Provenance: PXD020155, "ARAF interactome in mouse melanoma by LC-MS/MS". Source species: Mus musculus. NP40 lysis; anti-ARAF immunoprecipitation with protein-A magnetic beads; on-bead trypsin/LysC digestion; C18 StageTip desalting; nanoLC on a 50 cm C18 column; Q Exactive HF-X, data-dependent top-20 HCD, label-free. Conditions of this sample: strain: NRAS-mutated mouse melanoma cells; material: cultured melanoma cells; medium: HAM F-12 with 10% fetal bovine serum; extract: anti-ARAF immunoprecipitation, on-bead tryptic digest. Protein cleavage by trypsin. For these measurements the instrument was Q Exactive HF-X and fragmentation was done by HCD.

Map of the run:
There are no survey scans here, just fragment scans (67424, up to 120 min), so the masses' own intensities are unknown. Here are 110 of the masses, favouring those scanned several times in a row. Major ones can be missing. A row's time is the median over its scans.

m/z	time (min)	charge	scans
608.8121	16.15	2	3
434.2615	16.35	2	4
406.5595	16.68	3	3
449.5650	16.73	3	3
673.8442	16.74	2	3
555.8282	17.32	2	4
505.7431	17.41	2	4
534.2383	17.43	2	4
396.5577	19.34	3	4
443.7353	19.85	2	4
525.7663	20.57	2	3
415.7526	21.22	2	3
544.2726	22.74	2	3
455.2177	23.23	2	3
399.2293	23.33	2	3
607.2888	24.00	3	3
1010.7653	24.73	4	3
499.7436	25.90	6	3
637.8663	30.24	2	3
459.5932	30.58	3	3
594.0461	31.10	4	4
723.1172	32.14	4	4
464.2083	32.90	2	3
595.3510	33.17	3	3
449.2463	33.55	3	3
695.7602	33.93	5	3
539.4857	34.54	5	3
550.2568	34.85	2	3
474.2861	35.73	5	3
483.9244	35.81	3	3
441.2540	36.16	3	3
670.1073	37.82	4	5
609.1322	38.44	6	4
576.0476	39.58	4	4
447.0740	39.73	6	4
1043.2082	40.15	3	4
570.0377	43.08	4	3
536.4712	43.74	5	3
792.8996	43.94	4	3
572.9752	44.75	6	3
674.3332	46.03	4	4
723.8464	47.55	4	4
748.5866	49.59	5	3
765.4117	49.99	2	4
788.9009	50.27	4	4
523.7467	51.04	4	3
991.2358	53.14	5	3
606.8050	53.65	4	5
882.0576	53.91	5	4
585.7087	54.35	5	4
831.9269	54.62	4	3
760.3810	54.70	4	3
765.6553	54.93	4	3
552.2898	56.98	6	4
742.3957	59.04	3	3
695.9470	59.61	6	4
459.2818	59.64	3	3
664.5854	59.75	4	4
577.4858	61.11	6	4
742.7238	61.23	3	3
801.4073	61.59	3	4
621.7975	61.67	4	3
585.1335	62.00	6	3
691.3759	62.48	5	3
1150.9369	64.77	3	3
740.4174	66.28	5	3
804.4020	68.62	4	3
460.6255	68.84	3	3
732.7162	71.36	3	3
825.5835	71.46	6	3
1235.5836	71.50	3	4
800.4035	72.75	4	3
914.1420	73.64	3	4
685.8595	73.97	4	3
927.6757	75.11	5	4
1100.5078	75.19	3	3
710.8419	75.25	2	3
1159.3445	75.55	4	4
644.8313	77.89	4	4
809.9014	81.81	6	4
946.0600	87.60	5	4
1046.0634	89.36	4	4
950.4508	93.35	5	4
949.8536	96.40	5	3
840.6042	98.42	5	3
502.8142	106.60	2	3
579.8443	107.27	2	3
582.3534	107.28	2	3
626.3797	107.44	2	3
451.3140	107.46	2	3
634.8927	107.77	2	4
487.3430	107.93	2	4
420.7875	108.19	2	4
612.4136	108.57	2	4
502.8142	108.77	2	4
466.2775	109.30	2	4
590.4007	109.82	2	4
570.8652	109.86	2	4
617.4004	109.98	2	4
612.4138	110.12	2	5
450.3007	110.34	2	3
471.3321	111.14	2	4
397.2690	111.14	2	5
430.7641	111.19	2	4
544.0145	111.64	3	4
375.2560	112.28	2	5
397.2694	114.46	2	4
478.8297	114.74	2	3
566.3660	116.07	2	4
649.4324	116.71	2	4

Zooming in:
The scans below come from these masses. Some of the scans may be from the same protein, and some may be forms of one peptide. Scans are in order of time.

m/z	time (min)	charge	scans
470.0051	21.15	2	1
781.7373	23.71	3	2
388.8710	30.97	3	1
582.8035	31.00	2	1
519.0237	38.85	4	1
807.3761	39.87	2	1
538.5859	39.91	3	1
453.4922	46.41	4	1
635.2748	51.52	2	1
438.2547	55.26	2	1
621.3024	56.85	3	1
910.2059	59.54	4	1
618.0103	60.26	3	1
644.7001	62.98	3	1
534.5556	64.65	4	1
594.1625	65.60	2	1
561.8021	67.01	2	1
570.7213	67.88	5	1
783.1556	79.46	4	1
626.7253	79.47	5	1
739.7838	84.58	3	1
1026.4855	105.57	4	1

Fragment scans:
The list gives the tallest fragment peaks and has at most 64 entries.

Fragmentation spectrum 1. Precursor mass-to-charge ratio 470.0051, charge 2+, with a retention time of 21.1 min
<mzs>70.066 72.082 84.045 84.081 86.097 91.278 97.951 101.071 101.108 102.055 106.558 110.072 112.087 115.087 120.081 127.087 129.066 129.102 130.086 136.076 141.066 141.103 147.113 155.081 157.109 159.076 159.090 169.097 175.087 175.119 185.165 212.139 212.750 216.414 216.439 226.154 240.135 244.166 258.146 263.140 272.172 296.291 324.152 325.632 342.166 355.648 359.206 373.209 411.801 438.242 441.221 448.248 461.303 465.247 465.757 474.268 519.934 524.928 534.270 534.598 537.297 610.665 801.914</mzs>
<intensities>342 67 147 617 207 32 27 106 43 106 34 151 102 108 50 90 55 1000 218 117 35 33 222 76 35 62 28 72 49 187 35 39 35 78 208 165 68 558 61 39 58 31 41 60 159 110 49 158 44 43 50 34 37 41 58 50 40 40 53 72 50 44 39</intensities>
Likeliest peptide: no reliable match

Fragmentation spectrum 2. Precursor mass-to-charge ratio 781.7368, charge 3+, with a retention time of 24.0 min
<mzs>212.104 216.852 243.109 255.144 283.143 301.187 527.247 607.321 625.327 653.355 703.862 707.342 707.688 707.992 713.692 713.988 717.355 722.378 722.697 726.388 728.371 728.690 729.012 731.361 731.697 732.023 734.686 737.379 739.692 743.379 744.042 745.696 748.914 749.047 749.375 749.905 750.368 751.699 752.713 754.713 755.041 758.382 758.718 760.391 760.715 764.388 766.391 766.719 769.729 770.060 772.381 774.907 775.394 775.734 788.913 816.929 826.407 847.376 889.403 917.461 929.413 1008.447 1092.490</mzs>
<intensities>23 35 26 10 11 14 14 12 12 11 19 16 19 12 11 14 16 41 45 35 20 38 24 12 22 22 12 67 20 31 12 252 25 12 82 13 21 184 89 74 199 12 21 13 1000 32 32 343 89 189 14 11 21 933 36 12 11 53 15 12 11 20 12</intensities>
Likeliest peptide: unidentified

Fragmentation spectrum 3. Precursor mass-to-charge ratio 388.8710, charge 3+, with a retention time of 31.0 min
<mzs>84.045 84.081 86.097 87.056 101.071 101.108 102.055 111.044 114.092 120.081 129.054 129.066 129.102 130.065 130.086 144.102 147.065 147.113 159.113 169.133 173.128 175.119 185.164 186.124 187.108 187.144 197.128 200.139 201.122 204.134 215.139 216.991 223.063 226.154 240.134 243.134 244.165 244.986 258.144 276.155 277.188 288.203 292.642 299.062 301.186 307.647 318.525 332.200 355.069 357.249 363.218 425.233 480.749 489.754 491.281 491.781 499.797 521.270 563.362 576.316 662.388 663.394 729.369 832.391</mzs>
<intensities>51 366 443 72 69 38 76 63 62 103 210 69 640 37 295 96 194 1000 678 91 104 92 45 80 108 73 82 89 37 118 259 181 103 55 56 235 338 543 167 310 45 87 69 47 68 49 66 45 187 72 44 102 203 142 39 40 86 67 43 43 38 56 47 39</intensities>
Likeliest peptide: SVEGEFRGVGK
ID confidence: high
Matched peaks: Imm-E-H2O (84.045), Imm-K-NH3 (84.081), Imm-K (101.108), Imm-E (102.055), Imm-F (120.081), y1-H2O+ (129.102), y1-NH3+ (130.086), y1+ (147.113), a2+ (159.113), y2-H2O+ (186.124), b2+ (187.108), y2+ (204.134), y6++ (332.200), y8++ (425.233), y9-H2O++ (480.749), y9++ (489.754), y6+ (663.394)

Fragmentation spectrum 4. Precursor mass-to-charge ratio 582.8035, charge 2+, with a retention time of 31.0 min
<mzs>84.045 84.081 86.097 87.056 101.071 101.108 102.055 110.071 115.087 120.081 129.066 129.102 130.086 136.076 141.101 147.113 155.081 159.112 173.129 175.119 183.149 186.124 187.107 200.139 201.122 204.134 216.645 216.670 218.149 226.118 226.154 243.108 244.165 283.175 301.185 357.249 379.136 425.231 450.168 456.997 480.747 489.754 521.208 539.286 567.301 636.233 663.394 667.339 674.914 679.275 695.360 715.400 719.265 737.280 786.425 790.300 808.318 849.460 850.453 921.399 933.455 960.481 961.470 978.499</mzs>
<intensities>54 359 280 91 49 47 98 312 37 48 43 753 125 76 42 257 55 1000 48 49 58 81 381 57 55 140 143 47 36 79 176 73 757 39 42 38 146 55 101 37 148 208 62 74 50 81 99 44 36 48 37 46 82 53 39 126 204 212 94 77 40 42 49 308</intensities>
Same neutral mass as scan 3, in a different charge state and at about the same time. Shared peaks include scan 3's b2+, y1+, y2+, y6+, y8++ and y9++.
Likeliest peptide: SVEGEFRGVGK
ID confidence: high
Matched peaks: Imm-E-H2O (84.045), Imm-K-NH3 (84.081), Imm-K (101.108), Imm-E (102.055), Imm-F (120.081), y1-H2O+ (129.102), y1-NH3+ (130.086), y1+ (147.113), a2+ (159.112), y2-H2O+ (186.124), b2+ (187.107), y2+ (204.134), y8++ (425.231), y9-H2O++ (480.747), y9++ (489.754), y10++ (539.286), y6+ (663.394), y8+ (849.460), y9-H2O+ (960.481), b9+ (961.470), y9+ (978.499)

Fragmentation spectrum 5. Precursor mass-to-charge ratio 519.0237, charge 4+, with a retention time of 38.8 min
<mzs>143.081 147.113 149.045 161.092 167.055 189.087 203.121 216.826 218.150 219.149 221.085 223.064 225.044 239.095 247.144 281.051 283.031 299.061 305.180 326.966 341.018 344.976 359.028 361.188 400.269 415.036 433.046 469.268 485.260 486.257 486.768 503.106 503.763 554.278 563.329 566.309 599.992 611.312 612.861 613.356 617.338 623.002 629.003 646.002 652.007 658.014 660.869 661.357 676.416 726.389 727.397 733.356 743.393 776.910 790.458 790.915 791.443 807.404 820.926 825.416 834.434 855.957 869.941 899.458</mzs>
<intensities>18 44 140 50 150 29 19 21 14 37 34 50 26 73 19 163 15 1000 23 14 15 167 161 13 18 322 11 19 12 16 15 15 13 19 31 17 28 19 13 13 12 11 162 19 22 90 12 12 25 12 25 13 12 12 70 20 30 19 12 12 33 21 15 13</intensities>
Likeliest peptide: TSSTSRPASLPRVPAMESAK
ID confidence: fairly high
Matched peaks: y1+ (147.113), a2+ (161.092), b2+ (189.087), y2+ (218.150), y3+ (305.180), y9-NH3++ (486.257), y16+++ (566.309), y17+++ (599.992), y18+++ (629.003), y19+++ (658.014), y14++ (727.397), y7+ (733.356)

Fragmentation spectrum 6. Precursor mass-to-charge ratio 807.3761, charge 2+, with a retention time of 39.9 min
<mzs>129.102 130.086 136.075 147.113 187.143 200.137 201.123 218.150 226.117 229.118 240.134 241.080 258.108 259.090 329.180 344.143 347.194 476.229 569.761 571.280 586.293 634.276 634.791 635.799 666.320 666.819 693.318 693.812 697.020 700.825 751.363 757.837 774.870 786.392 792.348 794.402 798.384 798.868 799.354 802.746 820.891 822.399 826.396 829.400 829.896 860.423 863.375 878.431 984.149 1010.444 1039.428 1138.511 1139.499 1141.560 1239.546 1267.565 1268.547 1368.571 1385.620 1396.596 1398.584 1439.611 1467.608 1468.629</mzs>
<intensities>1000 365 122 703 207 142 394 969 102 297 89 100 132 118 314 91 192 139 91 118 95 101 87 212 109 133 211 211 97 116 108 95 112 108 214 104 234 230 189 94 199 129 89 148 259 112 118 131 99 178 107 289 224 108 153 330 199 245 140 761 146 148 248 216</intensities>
Likeliest peptide: VEDEYRAFQEEAK
ID confidence: high
Matched peaks: y1-H2O+ (129.102), y1-NH3+ (130.086), Imm-Y (136.075), y1+ (147.113), y2-H2O+ (200.137), a2+ (201.123), y2+ (218.150), b2+ (229.118), internal-EE-H2O (241.080), internal-QE (258.108), internal-EE (259.090), y3-H2O+ (329.180), b3+ (344.143), y3+ (347.194), y4+ (476.229), b9++ (569.761), y9++ (571.280), y5-H2O+ (586.293), b10++ (634.276), y10++ (635.799), y11++ (693.318), y6+ (751.363), y12++ (757.837), b6+ (792.348), precursor-H2O++ (798.384), precursor-NH3++ (798.868), y7+ (822.399), b7+ (863.375), b8+ (1010.444), b9+ (1138.511), y9+ (1141.560), b10+ (1267.565), y11+ (1385.620), b11+ (1396.596)

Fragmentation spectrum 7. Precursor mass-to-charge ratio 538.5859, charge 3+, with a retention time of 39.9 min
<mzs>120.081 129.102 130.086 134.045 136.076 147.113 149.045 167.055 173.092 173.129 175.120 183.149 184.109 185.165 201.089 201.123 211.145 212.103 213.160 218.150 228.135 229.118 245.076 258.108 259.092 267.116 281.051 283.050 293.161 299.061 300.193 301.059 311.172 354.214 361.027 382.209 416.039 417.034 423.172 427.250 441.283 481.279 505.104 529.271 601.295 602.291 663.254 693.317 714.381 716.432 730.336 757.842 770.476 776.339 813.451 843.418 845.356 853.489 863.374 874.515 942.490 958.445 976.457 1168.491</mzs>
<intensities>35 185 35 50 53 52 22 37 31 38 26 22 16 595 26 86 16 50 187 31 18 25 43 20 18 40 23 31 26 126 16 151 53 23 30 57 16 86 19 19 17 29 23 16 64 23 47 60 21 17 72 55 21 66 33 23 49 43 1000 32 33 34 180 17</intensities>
Same neutral mass as scan 6, in a different charge state and at about the same time. The peaks in common include that scan's b2+, y1+, y2+, y11++ and y12++.
Likeliest peptide: VEDEYRAFQEEAK
ID confidence: fairly high
Matched peaks: Imm-F (120.081), y1-H2O+ (129.102), y1-NH3+ (130.086), Imm-Y (136.076), y1+ (147.113), a2+ (201.123), y2+ (218.150), b2+ (229.118), y11++ (693.317), y12++ (757.842)

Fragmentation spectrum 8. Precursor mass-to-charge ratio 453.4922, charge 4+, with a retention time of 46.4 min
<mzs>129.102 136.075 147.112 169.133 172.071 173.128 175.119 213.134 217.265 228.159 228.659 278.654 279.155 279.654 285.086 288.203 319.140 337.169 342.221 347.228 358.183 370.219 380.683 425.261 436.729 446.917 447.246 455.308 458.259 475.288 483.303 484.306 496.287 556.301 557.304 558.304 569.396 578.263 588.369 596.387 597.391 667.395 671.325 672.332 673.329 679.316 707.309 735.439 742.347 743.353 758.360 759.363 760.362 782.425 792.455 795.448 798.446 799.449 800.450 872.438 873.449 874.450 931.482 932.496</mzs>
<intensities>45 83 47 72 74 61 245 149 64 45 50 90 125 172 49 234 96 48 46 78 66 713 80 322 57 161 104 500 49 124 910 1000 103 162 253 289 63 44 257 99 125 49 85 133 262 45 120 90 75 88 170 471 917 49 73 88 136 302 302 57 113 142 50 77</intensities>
Likeliest peptide: RSNYGELPVQEHLLR
ID confidence: fairly high
Matched peaks: Imm-Y (136.075), y1+ (175.119), y2+ (288.203), b3+ (358.183), y8++ (496.287), b5+ (578.263), a6+ (679.316), b6+ (707.309), y6+ (795.448)
Probably mixed in: RVNILSDMHLR (3+, m/z 451.92): b3+ (370.219), y3+ (425.261), b4+ (483.303), y4+ (556.301), b5+ (596.387), y5+ (671.325), y6+ (758.360), b7+ (798.446)

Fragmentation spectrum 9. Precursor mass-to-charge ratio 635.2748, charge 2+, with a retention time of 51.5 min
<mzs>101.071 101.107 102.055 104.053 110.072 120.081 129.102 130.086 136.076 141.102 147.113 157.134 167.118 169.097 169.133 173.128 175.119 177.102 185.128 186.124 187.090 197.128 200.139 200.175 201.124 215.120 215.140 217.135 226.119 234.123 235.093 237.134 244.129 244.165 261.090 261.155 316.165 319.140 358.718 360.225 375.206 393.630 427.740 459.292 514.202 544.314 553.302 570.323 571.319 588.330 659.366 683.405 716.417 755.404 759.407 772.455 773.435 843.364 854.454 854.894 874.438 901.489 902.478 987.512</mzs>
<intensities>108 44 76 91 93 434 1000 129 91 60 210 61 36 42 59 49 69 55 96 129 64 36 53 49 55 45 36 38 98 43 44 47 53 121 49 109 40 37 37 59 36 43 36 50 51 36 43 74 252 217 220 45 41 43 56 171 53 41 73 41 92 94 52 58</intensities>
Likeliest peptide: unassigned
A peptide near this m/z would explain some peaks: KALEQLNGFELAGRPMK (3+, m/z 634.68): y1+ (147.113), b2+ (200.139), y3+ (375.206), b5+ (570.323), y5+ (588.330), y6+ (659.366), b6+ (683.405), y7+ (772.455), y8+ (901.489)

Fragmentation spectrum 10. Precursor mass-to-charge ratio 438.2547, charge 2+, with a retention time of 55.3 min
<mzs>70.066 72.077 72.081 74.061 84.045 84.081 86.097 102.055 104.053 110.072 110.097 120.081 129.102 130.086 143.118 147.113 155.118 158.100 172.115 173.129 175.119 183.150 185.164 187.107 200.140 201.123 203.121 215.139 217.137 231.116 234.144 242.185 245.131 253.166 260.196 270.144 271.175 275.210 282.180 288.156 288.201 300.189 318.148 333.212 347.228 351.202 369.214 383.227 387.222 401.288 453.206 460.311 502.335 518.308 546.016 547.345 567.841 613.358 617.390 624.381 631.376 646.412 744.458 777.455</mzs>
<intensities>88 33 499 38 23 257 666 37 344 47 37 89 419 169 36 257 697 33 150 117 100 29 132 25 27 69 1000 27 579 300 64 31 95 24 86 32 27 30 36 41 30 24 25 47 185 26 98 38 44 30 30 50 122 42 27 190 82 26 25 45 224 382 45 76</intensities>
Likeliest peptide: MLETILR
ID confidence: high
Matched peaks: Imm-T (74.061), Imm-E-H2O (84.045), Imm-L/I (86.097), Imm-E (102.055), Imm-M (104.053), y1+ (175.119), a2+ (217.137), b2+ (245.131), y2-NH3+ (271.175), y2+ (288.201), y3+ (401.288), y4+ (502.335), y5-H2O+ (613.358), y5+ (631.376), y6+ (744.458)
Probably mixed in: VMVSISLK (2+, m/z 438.76): y1+ (147.113), b2+ (231.116), y2+ (260.196), y3+ (347.228), y4+ (460.311), y5+ (547.345), y6+ (646.412), y7+ (777.455)

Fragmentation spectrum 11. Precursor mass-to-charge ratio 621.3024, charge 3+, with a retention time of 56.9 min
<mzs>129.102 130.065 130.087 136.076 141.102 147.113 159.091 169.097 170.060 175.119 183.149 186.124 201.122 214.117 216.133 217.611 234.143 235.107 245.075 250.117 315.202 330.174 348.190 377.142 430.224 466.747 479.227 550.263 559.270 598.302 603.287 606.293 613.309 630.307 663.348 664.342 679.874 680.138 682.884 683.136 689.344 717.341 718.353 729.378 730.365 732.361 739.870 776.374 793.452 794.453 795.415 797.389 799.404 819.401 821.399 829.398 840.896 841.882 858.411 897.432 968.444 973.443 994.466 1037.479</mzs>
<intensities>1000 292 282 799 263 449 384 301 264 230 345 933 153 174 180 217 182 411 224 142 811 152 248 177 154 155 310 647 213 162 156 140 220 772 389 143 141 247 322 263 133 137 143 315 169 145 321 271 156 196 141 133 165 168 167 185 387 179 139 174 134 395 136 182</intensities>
Likeliest peptide: SKNPWYIDEVAEDPAK
ID confidence: high
Matched peaks: y1-H2O+ (129.102), y1-NH3+ (130.087), Imm-Y (136.076), y1+ (147.113), Imm-W (159.091), y2-NH3+ (201.122), b4++ (214.117), b2+ (216.133), y3+ (315.202), b3+ (330.174), y4+ (430.224), y5+ (559.270), b5+ (613.309), y6+ (630.307), y12++ (718.353), y7+ (729.378), b6+ (776.374), y8+ (858.411), y9+ (973.443)

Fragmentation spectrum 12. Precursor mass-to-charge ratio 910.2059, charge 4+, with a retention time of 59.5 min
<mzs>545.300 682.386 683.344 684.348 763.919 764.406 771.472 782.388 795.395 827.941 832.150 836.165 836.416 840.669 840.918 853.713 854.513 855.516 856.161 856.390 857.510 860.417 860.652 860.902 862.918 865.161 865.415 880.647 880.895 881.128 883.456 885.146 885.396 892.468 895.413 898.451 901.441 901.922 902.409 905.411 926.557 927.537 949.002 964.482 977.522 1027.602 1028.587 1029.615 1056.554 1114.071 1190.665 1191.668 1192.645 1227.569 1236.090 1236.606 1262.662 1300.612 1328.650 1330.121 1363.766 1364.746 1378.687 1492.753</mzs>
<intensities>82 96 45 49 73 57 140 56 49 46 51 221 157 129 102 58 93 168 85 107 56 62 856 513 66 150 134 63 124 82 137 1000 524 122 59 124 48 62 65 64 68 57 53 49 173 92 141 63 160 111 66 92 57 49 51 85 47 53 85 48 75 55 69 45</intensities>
Likeliest peptide: TVGPTEVAQVGGADEDGTGLEQYPTEHKPSVIVTR
ID confidence: fairly high
Matched peaks: y12++ (682.386), b7+ (684.348), y13++ (763.919), y7+ (771.472), y14++ (827.941), b9+ (883.456), y15++ (892.468), y16++ (949.002), y17++ (977.522), y19++ (1056.554), y20++ (1114.071), y22++ (1236.090), y25++ (1328.650), y12+ (1363.766)

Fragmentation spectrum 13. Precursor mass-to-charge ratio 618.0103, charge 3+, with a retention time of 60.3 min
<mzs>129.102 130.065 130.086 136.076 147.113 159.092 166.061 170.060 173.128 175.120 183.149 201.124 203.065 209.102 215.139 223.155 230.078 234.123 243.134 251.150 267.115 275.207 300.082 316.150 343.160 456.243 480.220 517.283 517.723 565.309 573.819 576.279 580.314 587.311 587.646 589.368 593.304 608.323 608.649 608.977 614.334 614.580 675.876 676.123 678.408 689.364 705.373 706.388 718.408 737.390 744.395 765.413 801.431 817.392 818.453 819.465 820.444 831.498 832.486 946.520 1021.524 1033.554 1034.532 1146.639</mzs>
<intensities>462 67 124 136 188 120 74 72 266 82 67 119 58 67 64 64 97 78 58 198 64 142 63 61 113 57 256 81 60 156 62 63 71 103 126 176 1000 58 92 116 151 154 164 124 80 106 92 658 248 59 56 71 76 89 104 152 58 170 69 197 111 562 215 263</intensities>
Likeliest peptide: LHDNLIISDLENTVKK
ID confidence: high
Matched peaks: y1-H2O+ (129.102), y1-NH3+ (130.086), y1+ (147.113), internal-IS-CO (173.128), internal-IS (201.124), internal-SD (203.065), internal-LE-CO (215.139), a2+ (223.155), internal-DN (230.078), internal-LE (243.134), b2+ (251.150), y2+ (275.207), internal-ISD (316.150), internal-DNL (343.160), internal-DNLI (456.243), b4+ (480.220), y9++ (517.283), y10-NH3++ (565.309), y10++ (573.819), b5-NH3+ (576.279), y15+++ (580.314), y5+ (589.368), b5+ (593.304), b12++ (689.364), b6+ (706.388), y6+ (718.408), y14++ (801.431), b7+ (819.465), y7+ (831.498), y8+ (946.520), b9+ (1021.524), y9+ (1033.554), y10+ (1146.639)

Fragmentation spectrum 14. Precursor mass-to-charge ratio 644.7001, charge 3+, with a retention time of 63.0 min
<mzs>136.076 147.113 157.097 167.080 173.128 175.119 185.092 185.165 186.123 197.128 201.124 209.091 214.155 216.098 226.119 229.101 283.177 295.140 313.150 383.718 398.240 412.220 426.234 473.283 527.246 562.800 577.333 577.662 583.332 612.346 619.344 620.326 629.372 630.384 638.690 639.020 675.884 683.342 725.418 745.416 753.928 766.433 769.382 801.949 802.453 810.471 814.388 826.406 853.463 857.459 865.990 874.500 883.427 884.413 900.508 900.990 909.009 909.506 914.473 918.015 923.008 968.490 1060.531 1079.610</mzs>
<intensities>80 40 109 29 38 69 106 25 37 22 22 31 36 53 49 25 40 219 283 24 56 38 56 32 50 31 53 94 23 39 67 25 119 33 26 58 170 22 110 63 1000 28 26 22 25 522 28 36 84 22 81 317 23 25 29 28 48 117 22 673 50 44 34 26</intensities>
Likeliest peptide: PSQIGVILRDSHGVAQVR
ID confidence: high
Matched peaks: a2+ (157.097), b2-H2O+ (167.080), y1+ (175.119), b2+ (185.092), internal-SQ (216.098), b3-H2O+ (295.140), b3+ (313.150), y7++ (383.718), a4+ (398.240), b4+ (426.234), y4+ (473.283), y10++ (562.800), y16+++ (583.332), y6-NH3+ (612.346), y11++ (619.344), y6+ (629.372), precursor-H2O+++ (638.690), precursor-NH3+++ (639.020), y12++ (675.884), y13++ (725.418), y14-NH3++ (745.416), y14++ (753.928), y7+ (766.433), y15++ (810.471), y8+ (853.463), y16-NH3++ (865.990), y16++ (874.500), y17-H2O++ (909.009), y17-NH3++ (909.506), y17++ (918.015), y9+ (968.490)

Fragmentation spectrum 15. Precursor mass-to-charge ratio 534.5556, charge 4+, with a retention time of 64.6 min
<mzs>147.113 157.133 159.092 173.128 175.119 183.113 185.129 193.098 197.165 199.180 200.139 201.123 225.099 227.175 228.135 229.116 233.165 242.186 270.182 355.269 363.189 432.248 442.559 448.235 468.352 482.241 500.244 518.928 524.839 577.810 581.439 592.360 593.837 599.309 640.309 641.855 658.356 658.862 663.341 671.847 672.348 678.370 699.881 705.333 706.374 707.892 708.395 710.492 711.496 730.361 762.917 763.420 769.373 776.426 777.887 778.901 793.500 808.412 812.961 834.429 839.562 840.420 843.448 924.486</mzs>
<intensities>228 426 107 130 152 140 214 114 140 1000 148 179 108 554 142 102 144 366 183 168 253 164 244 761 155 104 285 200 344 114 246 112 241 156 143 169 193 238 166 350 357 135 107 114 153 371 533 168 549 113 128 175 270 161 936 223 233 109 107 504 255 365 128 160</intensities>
Likeliest peptide: LLLKLPDLRTLNNMHSEK
ID confidence: fairly high
Matched peaks: y1+ (147.113), a2+ (199.180), b2+ (227.175), internal-LLK (355.269), y3+ (363.189), y11+++ (448.235), b4+ (468.352), y4+ (500.244), y13+++ (518.928), b5+ (581.439), y11-NH3++ (663.341), y11++ (671.847), y11++ isotope (672.348), y13-NH3++ (769.373), y13++ (777.887), y14++ (834.429)

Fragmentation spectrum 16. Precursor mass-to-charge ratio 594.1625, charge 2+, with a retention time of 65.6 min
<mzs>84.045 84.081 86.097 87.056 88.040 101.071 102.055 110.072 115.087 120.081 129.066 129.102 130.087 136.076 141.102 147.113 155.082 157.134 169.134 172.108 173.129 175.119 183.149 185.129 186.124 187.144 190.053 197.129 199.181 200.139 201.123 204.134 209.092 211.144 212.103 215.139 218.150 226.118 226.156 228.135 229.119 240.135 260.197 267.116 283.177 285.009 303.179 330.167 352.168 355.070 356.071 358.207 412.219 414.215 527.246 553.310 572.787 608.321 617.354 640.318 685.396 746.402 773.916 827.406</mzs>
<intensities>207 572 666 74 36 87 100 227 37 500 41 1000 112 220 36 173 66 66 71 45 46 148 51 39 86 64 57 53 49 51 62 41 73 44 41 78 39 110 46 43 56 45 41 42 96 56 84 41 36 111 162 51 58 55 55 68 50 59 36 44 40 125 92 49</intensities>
Likeliest peptide: no confident match

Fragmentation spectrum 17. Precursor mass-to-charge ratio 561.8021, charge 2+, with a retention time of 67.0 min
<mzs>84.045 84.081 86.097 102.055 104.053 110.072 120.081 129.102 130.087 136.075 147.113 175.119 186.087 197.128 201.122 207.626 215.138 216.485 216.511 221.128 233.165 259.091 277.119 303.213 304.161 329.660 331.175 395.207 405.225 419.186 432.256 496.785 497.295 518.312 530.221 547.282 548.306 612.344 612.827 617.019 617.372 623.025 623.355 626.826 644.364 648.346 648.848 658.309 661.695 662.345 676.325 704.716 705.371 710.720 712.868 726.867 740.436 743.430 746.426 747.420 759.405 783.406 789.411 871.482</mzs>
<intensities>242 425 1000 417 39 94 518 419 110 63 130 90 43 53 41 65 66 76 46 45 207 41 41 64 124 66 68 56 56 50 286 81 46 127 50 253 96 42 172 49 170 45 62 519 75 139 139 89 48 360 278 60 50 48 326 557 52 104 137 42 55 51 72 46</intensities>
Likeliest peptide: AGTFEVLMVR
ID confidence: high
Matched peaks: Imm-E-H2O (84.045), Imm-L/I (86.097), Imm-E (102.055), Imm-M (104.053), Imm-F (120.081), y1+ (175.119), y3+ (405.225), y4+ (518.312), y5+ (617.372), y6+ (746.426)

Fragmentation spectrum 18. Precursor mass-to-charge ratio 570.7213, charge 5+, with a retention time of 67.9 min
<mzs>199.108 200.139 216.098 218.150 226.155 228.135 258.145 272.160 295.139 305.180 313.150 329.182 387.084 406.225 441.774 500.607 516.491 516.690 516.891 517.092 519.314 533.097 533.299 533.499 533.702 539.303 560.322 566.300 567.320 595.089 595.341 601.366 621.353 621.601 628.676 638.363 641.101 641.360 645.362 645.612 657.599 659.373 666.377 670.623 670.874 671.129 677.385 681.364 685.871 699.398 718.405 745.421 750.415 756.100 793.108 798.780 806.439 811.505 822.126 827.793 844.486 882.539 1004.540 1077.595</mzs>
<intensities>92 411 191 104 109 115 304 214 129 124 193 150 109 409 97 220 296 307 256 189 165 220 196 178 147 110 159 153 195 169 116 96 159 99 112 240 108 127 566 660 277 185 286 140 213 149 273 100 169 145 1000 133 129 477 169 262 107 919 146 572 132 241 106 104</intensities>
Likeliest peptide: GLTPSQIGVILRDSHGVAQVRFVTGNK
ID confidence: fairly high
Matched peaks: internal-GVA (228.135), b3+ (272.160), internal-PSQ-H2O (295.139), internal-PSQ (313.150), y14+++ (500.607), y24^5 (516.491), y24^5 isotope (516.690), y24^5 2nd isotope (516.891), y24^5 3rd isotope (517.092), y10++ (560.322), b6-H2O+ (566.300), precursor-NH3^5 (567.320), y17+++ (628.676), y12++ (638.363), y18+++ (666.377), y19+++ (699.398), y20+++ (718.405), y14++ (750.415), y21+++ (756.100), y22+++ (798.780), y23+++ (827.793)
Probably mixed in: TGVAPIIDVVR (2+, m/z 570.34): b3+ (258.145), b4+ (329.182), y5+ (601.366), y7+ (811.505), y8+ (882.539)

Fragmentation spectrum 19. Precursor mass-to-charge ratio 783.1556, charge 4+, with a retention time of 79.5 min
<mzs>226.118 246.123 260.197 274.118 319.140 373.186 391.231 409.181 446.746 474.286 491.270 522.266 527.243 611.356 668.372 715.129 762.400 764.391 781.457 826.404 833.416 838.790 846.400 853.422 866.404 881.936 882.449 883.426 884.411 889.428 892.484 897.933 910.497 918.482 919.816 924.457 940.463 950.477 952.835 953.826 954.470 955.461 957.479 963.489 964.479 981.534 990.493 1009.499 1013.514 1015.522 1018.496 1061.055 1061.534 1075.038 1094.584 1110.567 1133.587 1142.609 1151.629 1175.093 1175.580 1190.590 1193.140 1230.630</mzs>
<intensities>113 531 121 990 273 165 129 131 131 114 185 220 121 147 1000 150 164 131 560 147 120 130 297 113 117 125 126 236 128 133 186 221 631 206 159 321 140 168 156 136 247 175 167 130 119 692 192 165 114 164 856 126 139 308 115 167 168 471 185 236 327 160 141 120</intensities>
Likeliest peptide: SWVDEKTPWTTRYGSIAGLAELGHDVIK
ID confidence: high
Matched peaks: a2+ (246.123), y2+ (260.197), b2+ (274.118), b3+ (373.186), y7++ (391.231), internal-GHDV (409.181), y8-H2O++ (446.746), y4+ (474.286), y9++ (491.270), internal-TTRY (522.266), y5+ (611.356), y6+ (668.372), y7+ (781.457), b7+ (846.400), b15-NH3++ (889.428), y8-H2O+ (892.484), b15++ (897.933), y8+ (910.497), y25+++ (919.816), b25+++ (924.457), y26+++ (952.835), b16++ (954.470), b26+++ (957.479), y9+ (981.534), b18-H2O++ (1009.499), b18++ (1018.496), b19++ (1075.038), b20++ (1110.567), y21-H2O++ (1133.587), y21++ (1142.609), y11+ (1151.629), b21++ (1175.093), y22++ (1193.140)

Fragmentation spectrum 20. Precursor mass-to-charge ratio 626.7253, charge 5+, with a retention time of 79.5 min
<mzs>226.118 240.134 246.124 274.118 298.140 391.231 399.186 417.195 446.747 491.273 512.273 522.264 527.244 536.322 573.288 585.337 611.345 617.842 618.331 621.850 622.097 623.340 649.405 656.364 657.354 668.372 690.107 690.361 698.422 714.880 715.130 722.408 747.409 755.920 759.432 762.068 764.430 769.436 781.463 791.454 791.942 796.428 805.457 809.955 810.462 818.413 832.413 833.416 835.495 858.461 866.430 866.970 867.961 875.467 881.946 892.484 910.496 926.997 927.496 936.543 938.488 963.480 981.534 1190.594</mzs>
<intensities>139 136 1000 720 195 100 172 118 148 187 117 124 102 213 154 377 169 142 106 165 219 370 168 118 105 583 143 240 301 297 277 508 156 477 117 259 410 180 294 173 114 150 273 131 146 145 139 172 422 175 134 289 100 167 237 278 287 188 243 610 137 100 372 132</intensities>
The same neutral mass as scan 19, in a different charge state and at about the same time. Recurring here: scan 19's b2+, y5+, y6+, y7++, y8+, y9+ and y9++.
Likeliest peptide: SWVDEKTPWTTRYGSIAGLAELGHDVIK
ID confidence: fairly high
Matched peaks: a2+ (246.124), b2+ (274.118), y7++ (391.231), y8-H2O++ (446.747), y9++ (491.273), internal-TTRY (522.264), y5+ (611.345), y6+ (668.372), y21+++ (762.068), y7-NH3+ (764.430), y8-H2O+ (892.484), y8+ (910.496), y9+ (981.534)

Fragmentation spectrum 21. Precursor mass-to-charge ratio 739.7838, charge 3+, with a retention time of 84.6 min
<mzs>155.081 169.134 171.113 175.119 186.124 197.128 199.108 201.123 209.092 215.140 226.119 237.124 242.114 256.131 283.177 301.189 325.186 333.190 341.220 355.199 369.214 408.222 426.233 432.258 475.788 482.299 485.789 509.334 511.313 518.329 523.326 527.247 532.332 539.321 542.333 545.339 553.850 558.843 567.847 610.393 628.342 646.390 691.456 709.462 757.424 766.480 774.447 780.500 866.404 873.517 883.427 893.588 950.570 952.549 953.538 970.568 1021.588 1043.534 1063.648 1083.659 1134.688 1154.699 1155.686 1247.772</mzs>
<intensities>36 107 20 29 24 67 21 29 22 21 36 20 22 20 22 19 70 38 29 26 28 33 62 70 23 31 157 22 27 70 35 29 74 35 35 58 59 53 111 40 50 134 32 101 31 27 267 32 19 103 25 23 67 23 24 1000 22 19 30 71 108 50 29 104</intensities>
Likeliest peptide: TPGLLKVPGSIALPVQTLVSAR
ID confidence: high
Matched peaks: internal-PG (155.081), internal-VP-CO (169.134), a2+ (171.113), y1+ (175.119), internal-VP (197.128), b2+ (199.108), internal-SI (201.123), internal-TL (215.140), internal-PGS (242.114), b3+ (256.131), internal-PVQ (325.186), y3+ (333.190), a4+ (341.220), internal-PGSI (355.199), b4+ (369.214), internal-PVQT (426.233), y4+ (432.258), b10++ (475.788), b5+ (482.299), y9++ (485.789), b11-H2O++ (523.326), b11++ (532.332), internal-PVQTL (539.321), y10++ (542.333), y5+ (545.339), b12-H2O++ (558.843), b12++ (567.847), b6+ (610.393), y6+ (646.390), b7-H2O+ (691.456), b7+ (709.462), y7-NH3+ (757.424), y7+ (774.447), y8+ (873.517), b10+ (950.570), y9-H2O+ (952.549), y9-NH3+ (953.538), y9+ (970.568), b11+ (1063.648), y10+ (1083.659), b12+ (1134.688), y11+ (1154.699), b13+ (1247.772)

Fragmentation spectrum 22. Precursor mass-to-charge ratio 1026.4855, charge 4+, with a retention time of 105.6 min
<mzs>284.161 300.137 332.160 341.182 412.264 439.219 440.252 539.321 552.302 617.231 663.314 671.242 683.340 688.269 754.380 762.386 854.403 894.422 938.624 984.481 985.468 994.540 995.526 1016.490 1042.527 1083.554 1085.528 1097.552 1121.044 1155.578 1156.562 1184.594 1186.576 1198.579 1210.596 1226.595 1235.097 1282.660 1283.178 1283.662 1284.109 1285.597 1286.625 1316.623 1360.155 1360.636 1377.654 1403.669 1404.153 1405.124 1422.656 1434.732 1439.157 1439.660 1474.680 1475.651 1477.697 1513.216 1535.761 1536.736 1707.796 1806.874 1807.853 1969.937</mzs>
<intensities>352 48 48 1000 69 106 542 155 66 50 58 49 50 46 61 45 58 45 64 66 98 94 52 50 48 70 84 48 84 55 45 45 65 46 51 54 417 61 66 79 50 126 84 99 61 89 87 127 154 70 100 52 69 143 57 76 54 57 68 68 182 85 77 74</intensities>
Likeliest peptide: none found

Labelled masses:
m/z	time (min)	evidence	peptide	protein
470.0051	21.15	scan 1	unknown	-
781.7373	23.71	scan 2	unknown	-
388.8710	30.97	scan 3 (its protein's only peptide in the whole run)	SVEGEFRGVGK	Spout1 (rests on one peptide)
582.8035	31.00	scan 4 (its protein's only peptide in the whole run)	SVEGEFRGVGK	Spout1 (rests on one peptide)
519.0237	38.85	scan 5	TSSTSRPASLPRVPAMESAK	Specc1l
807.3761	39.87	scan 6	VEDEYRAFQEEAK	Specc1l
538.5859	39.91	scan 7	VEDEYRAFQEEAK	Specc1l
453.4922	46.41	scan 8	RSNYGELPVQEHLLR	Specc1l
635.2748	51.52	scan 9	unknown	-
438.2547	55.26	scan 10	MLETILR	Cnot3
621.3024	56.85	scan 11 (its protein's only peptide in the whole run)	SKNPWYIDEVAEDPAK	Cyld (rests on one peptide)
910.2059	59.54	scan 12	TVGPTEVAQVGGADEDGTGLEQYPTEHKPSVIVTR	Mideas
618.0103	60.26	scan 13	LHDNLIISDLENTVKK	Specc1l
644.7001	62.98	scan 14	PSQIGVILRDSHGVAQVR	Rps13
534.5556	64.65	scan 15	LLLKLPDLRTLNNMHSEK	Nr1d1
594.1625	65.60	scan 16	unknown	-
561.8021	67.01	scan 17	AGTFEVLMVR	Nr1d1 (or a close relative)
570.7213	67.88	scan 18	GLTPSQIGVILRDSHGVAQVRFVTGNK	Rps13
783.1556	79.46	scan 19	SWVDEKTPWTTRYGSIAGLAELGHDVIK	Taf6
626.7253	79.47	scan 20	SWVDEKTPWTTRYGSIAGLAELGHDVIK	Taf6
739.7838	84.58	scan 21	TPGLLKVPGSIALPVQTLVSAR	Taf6
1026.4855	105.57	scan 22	unknown	-

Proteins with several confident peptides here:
- Scans 5, 6, 7, 8 and 13: 4 peptides of Cytospin-A (Specc1l, Q2KN98). These scans cover residues 648-660, 706-721 and 906-940 of its 1118 residues.
- Scans 14 and 18: 2 peptides of Small ribosomal subunit protein uS15 (Rps13, P62301). These scans cover residues 44-70 of its 151 residues.
- Scans 15 and 17: 2 peptides of Nuclear receptor subfamily 1 group D member 1 (Nr1d1, Q3UV55). These scans cover residues 475-484 and 589-606 of its 615 residues. 1 of the peptides could also come from a close relative.
- Scans 19, 20 and 21: 2 peptides of Transcription initiation factor TFIID subunit 6 (Taf6, Q62311). These scans cover residues 362-389 and 503-524 of its 678 residues.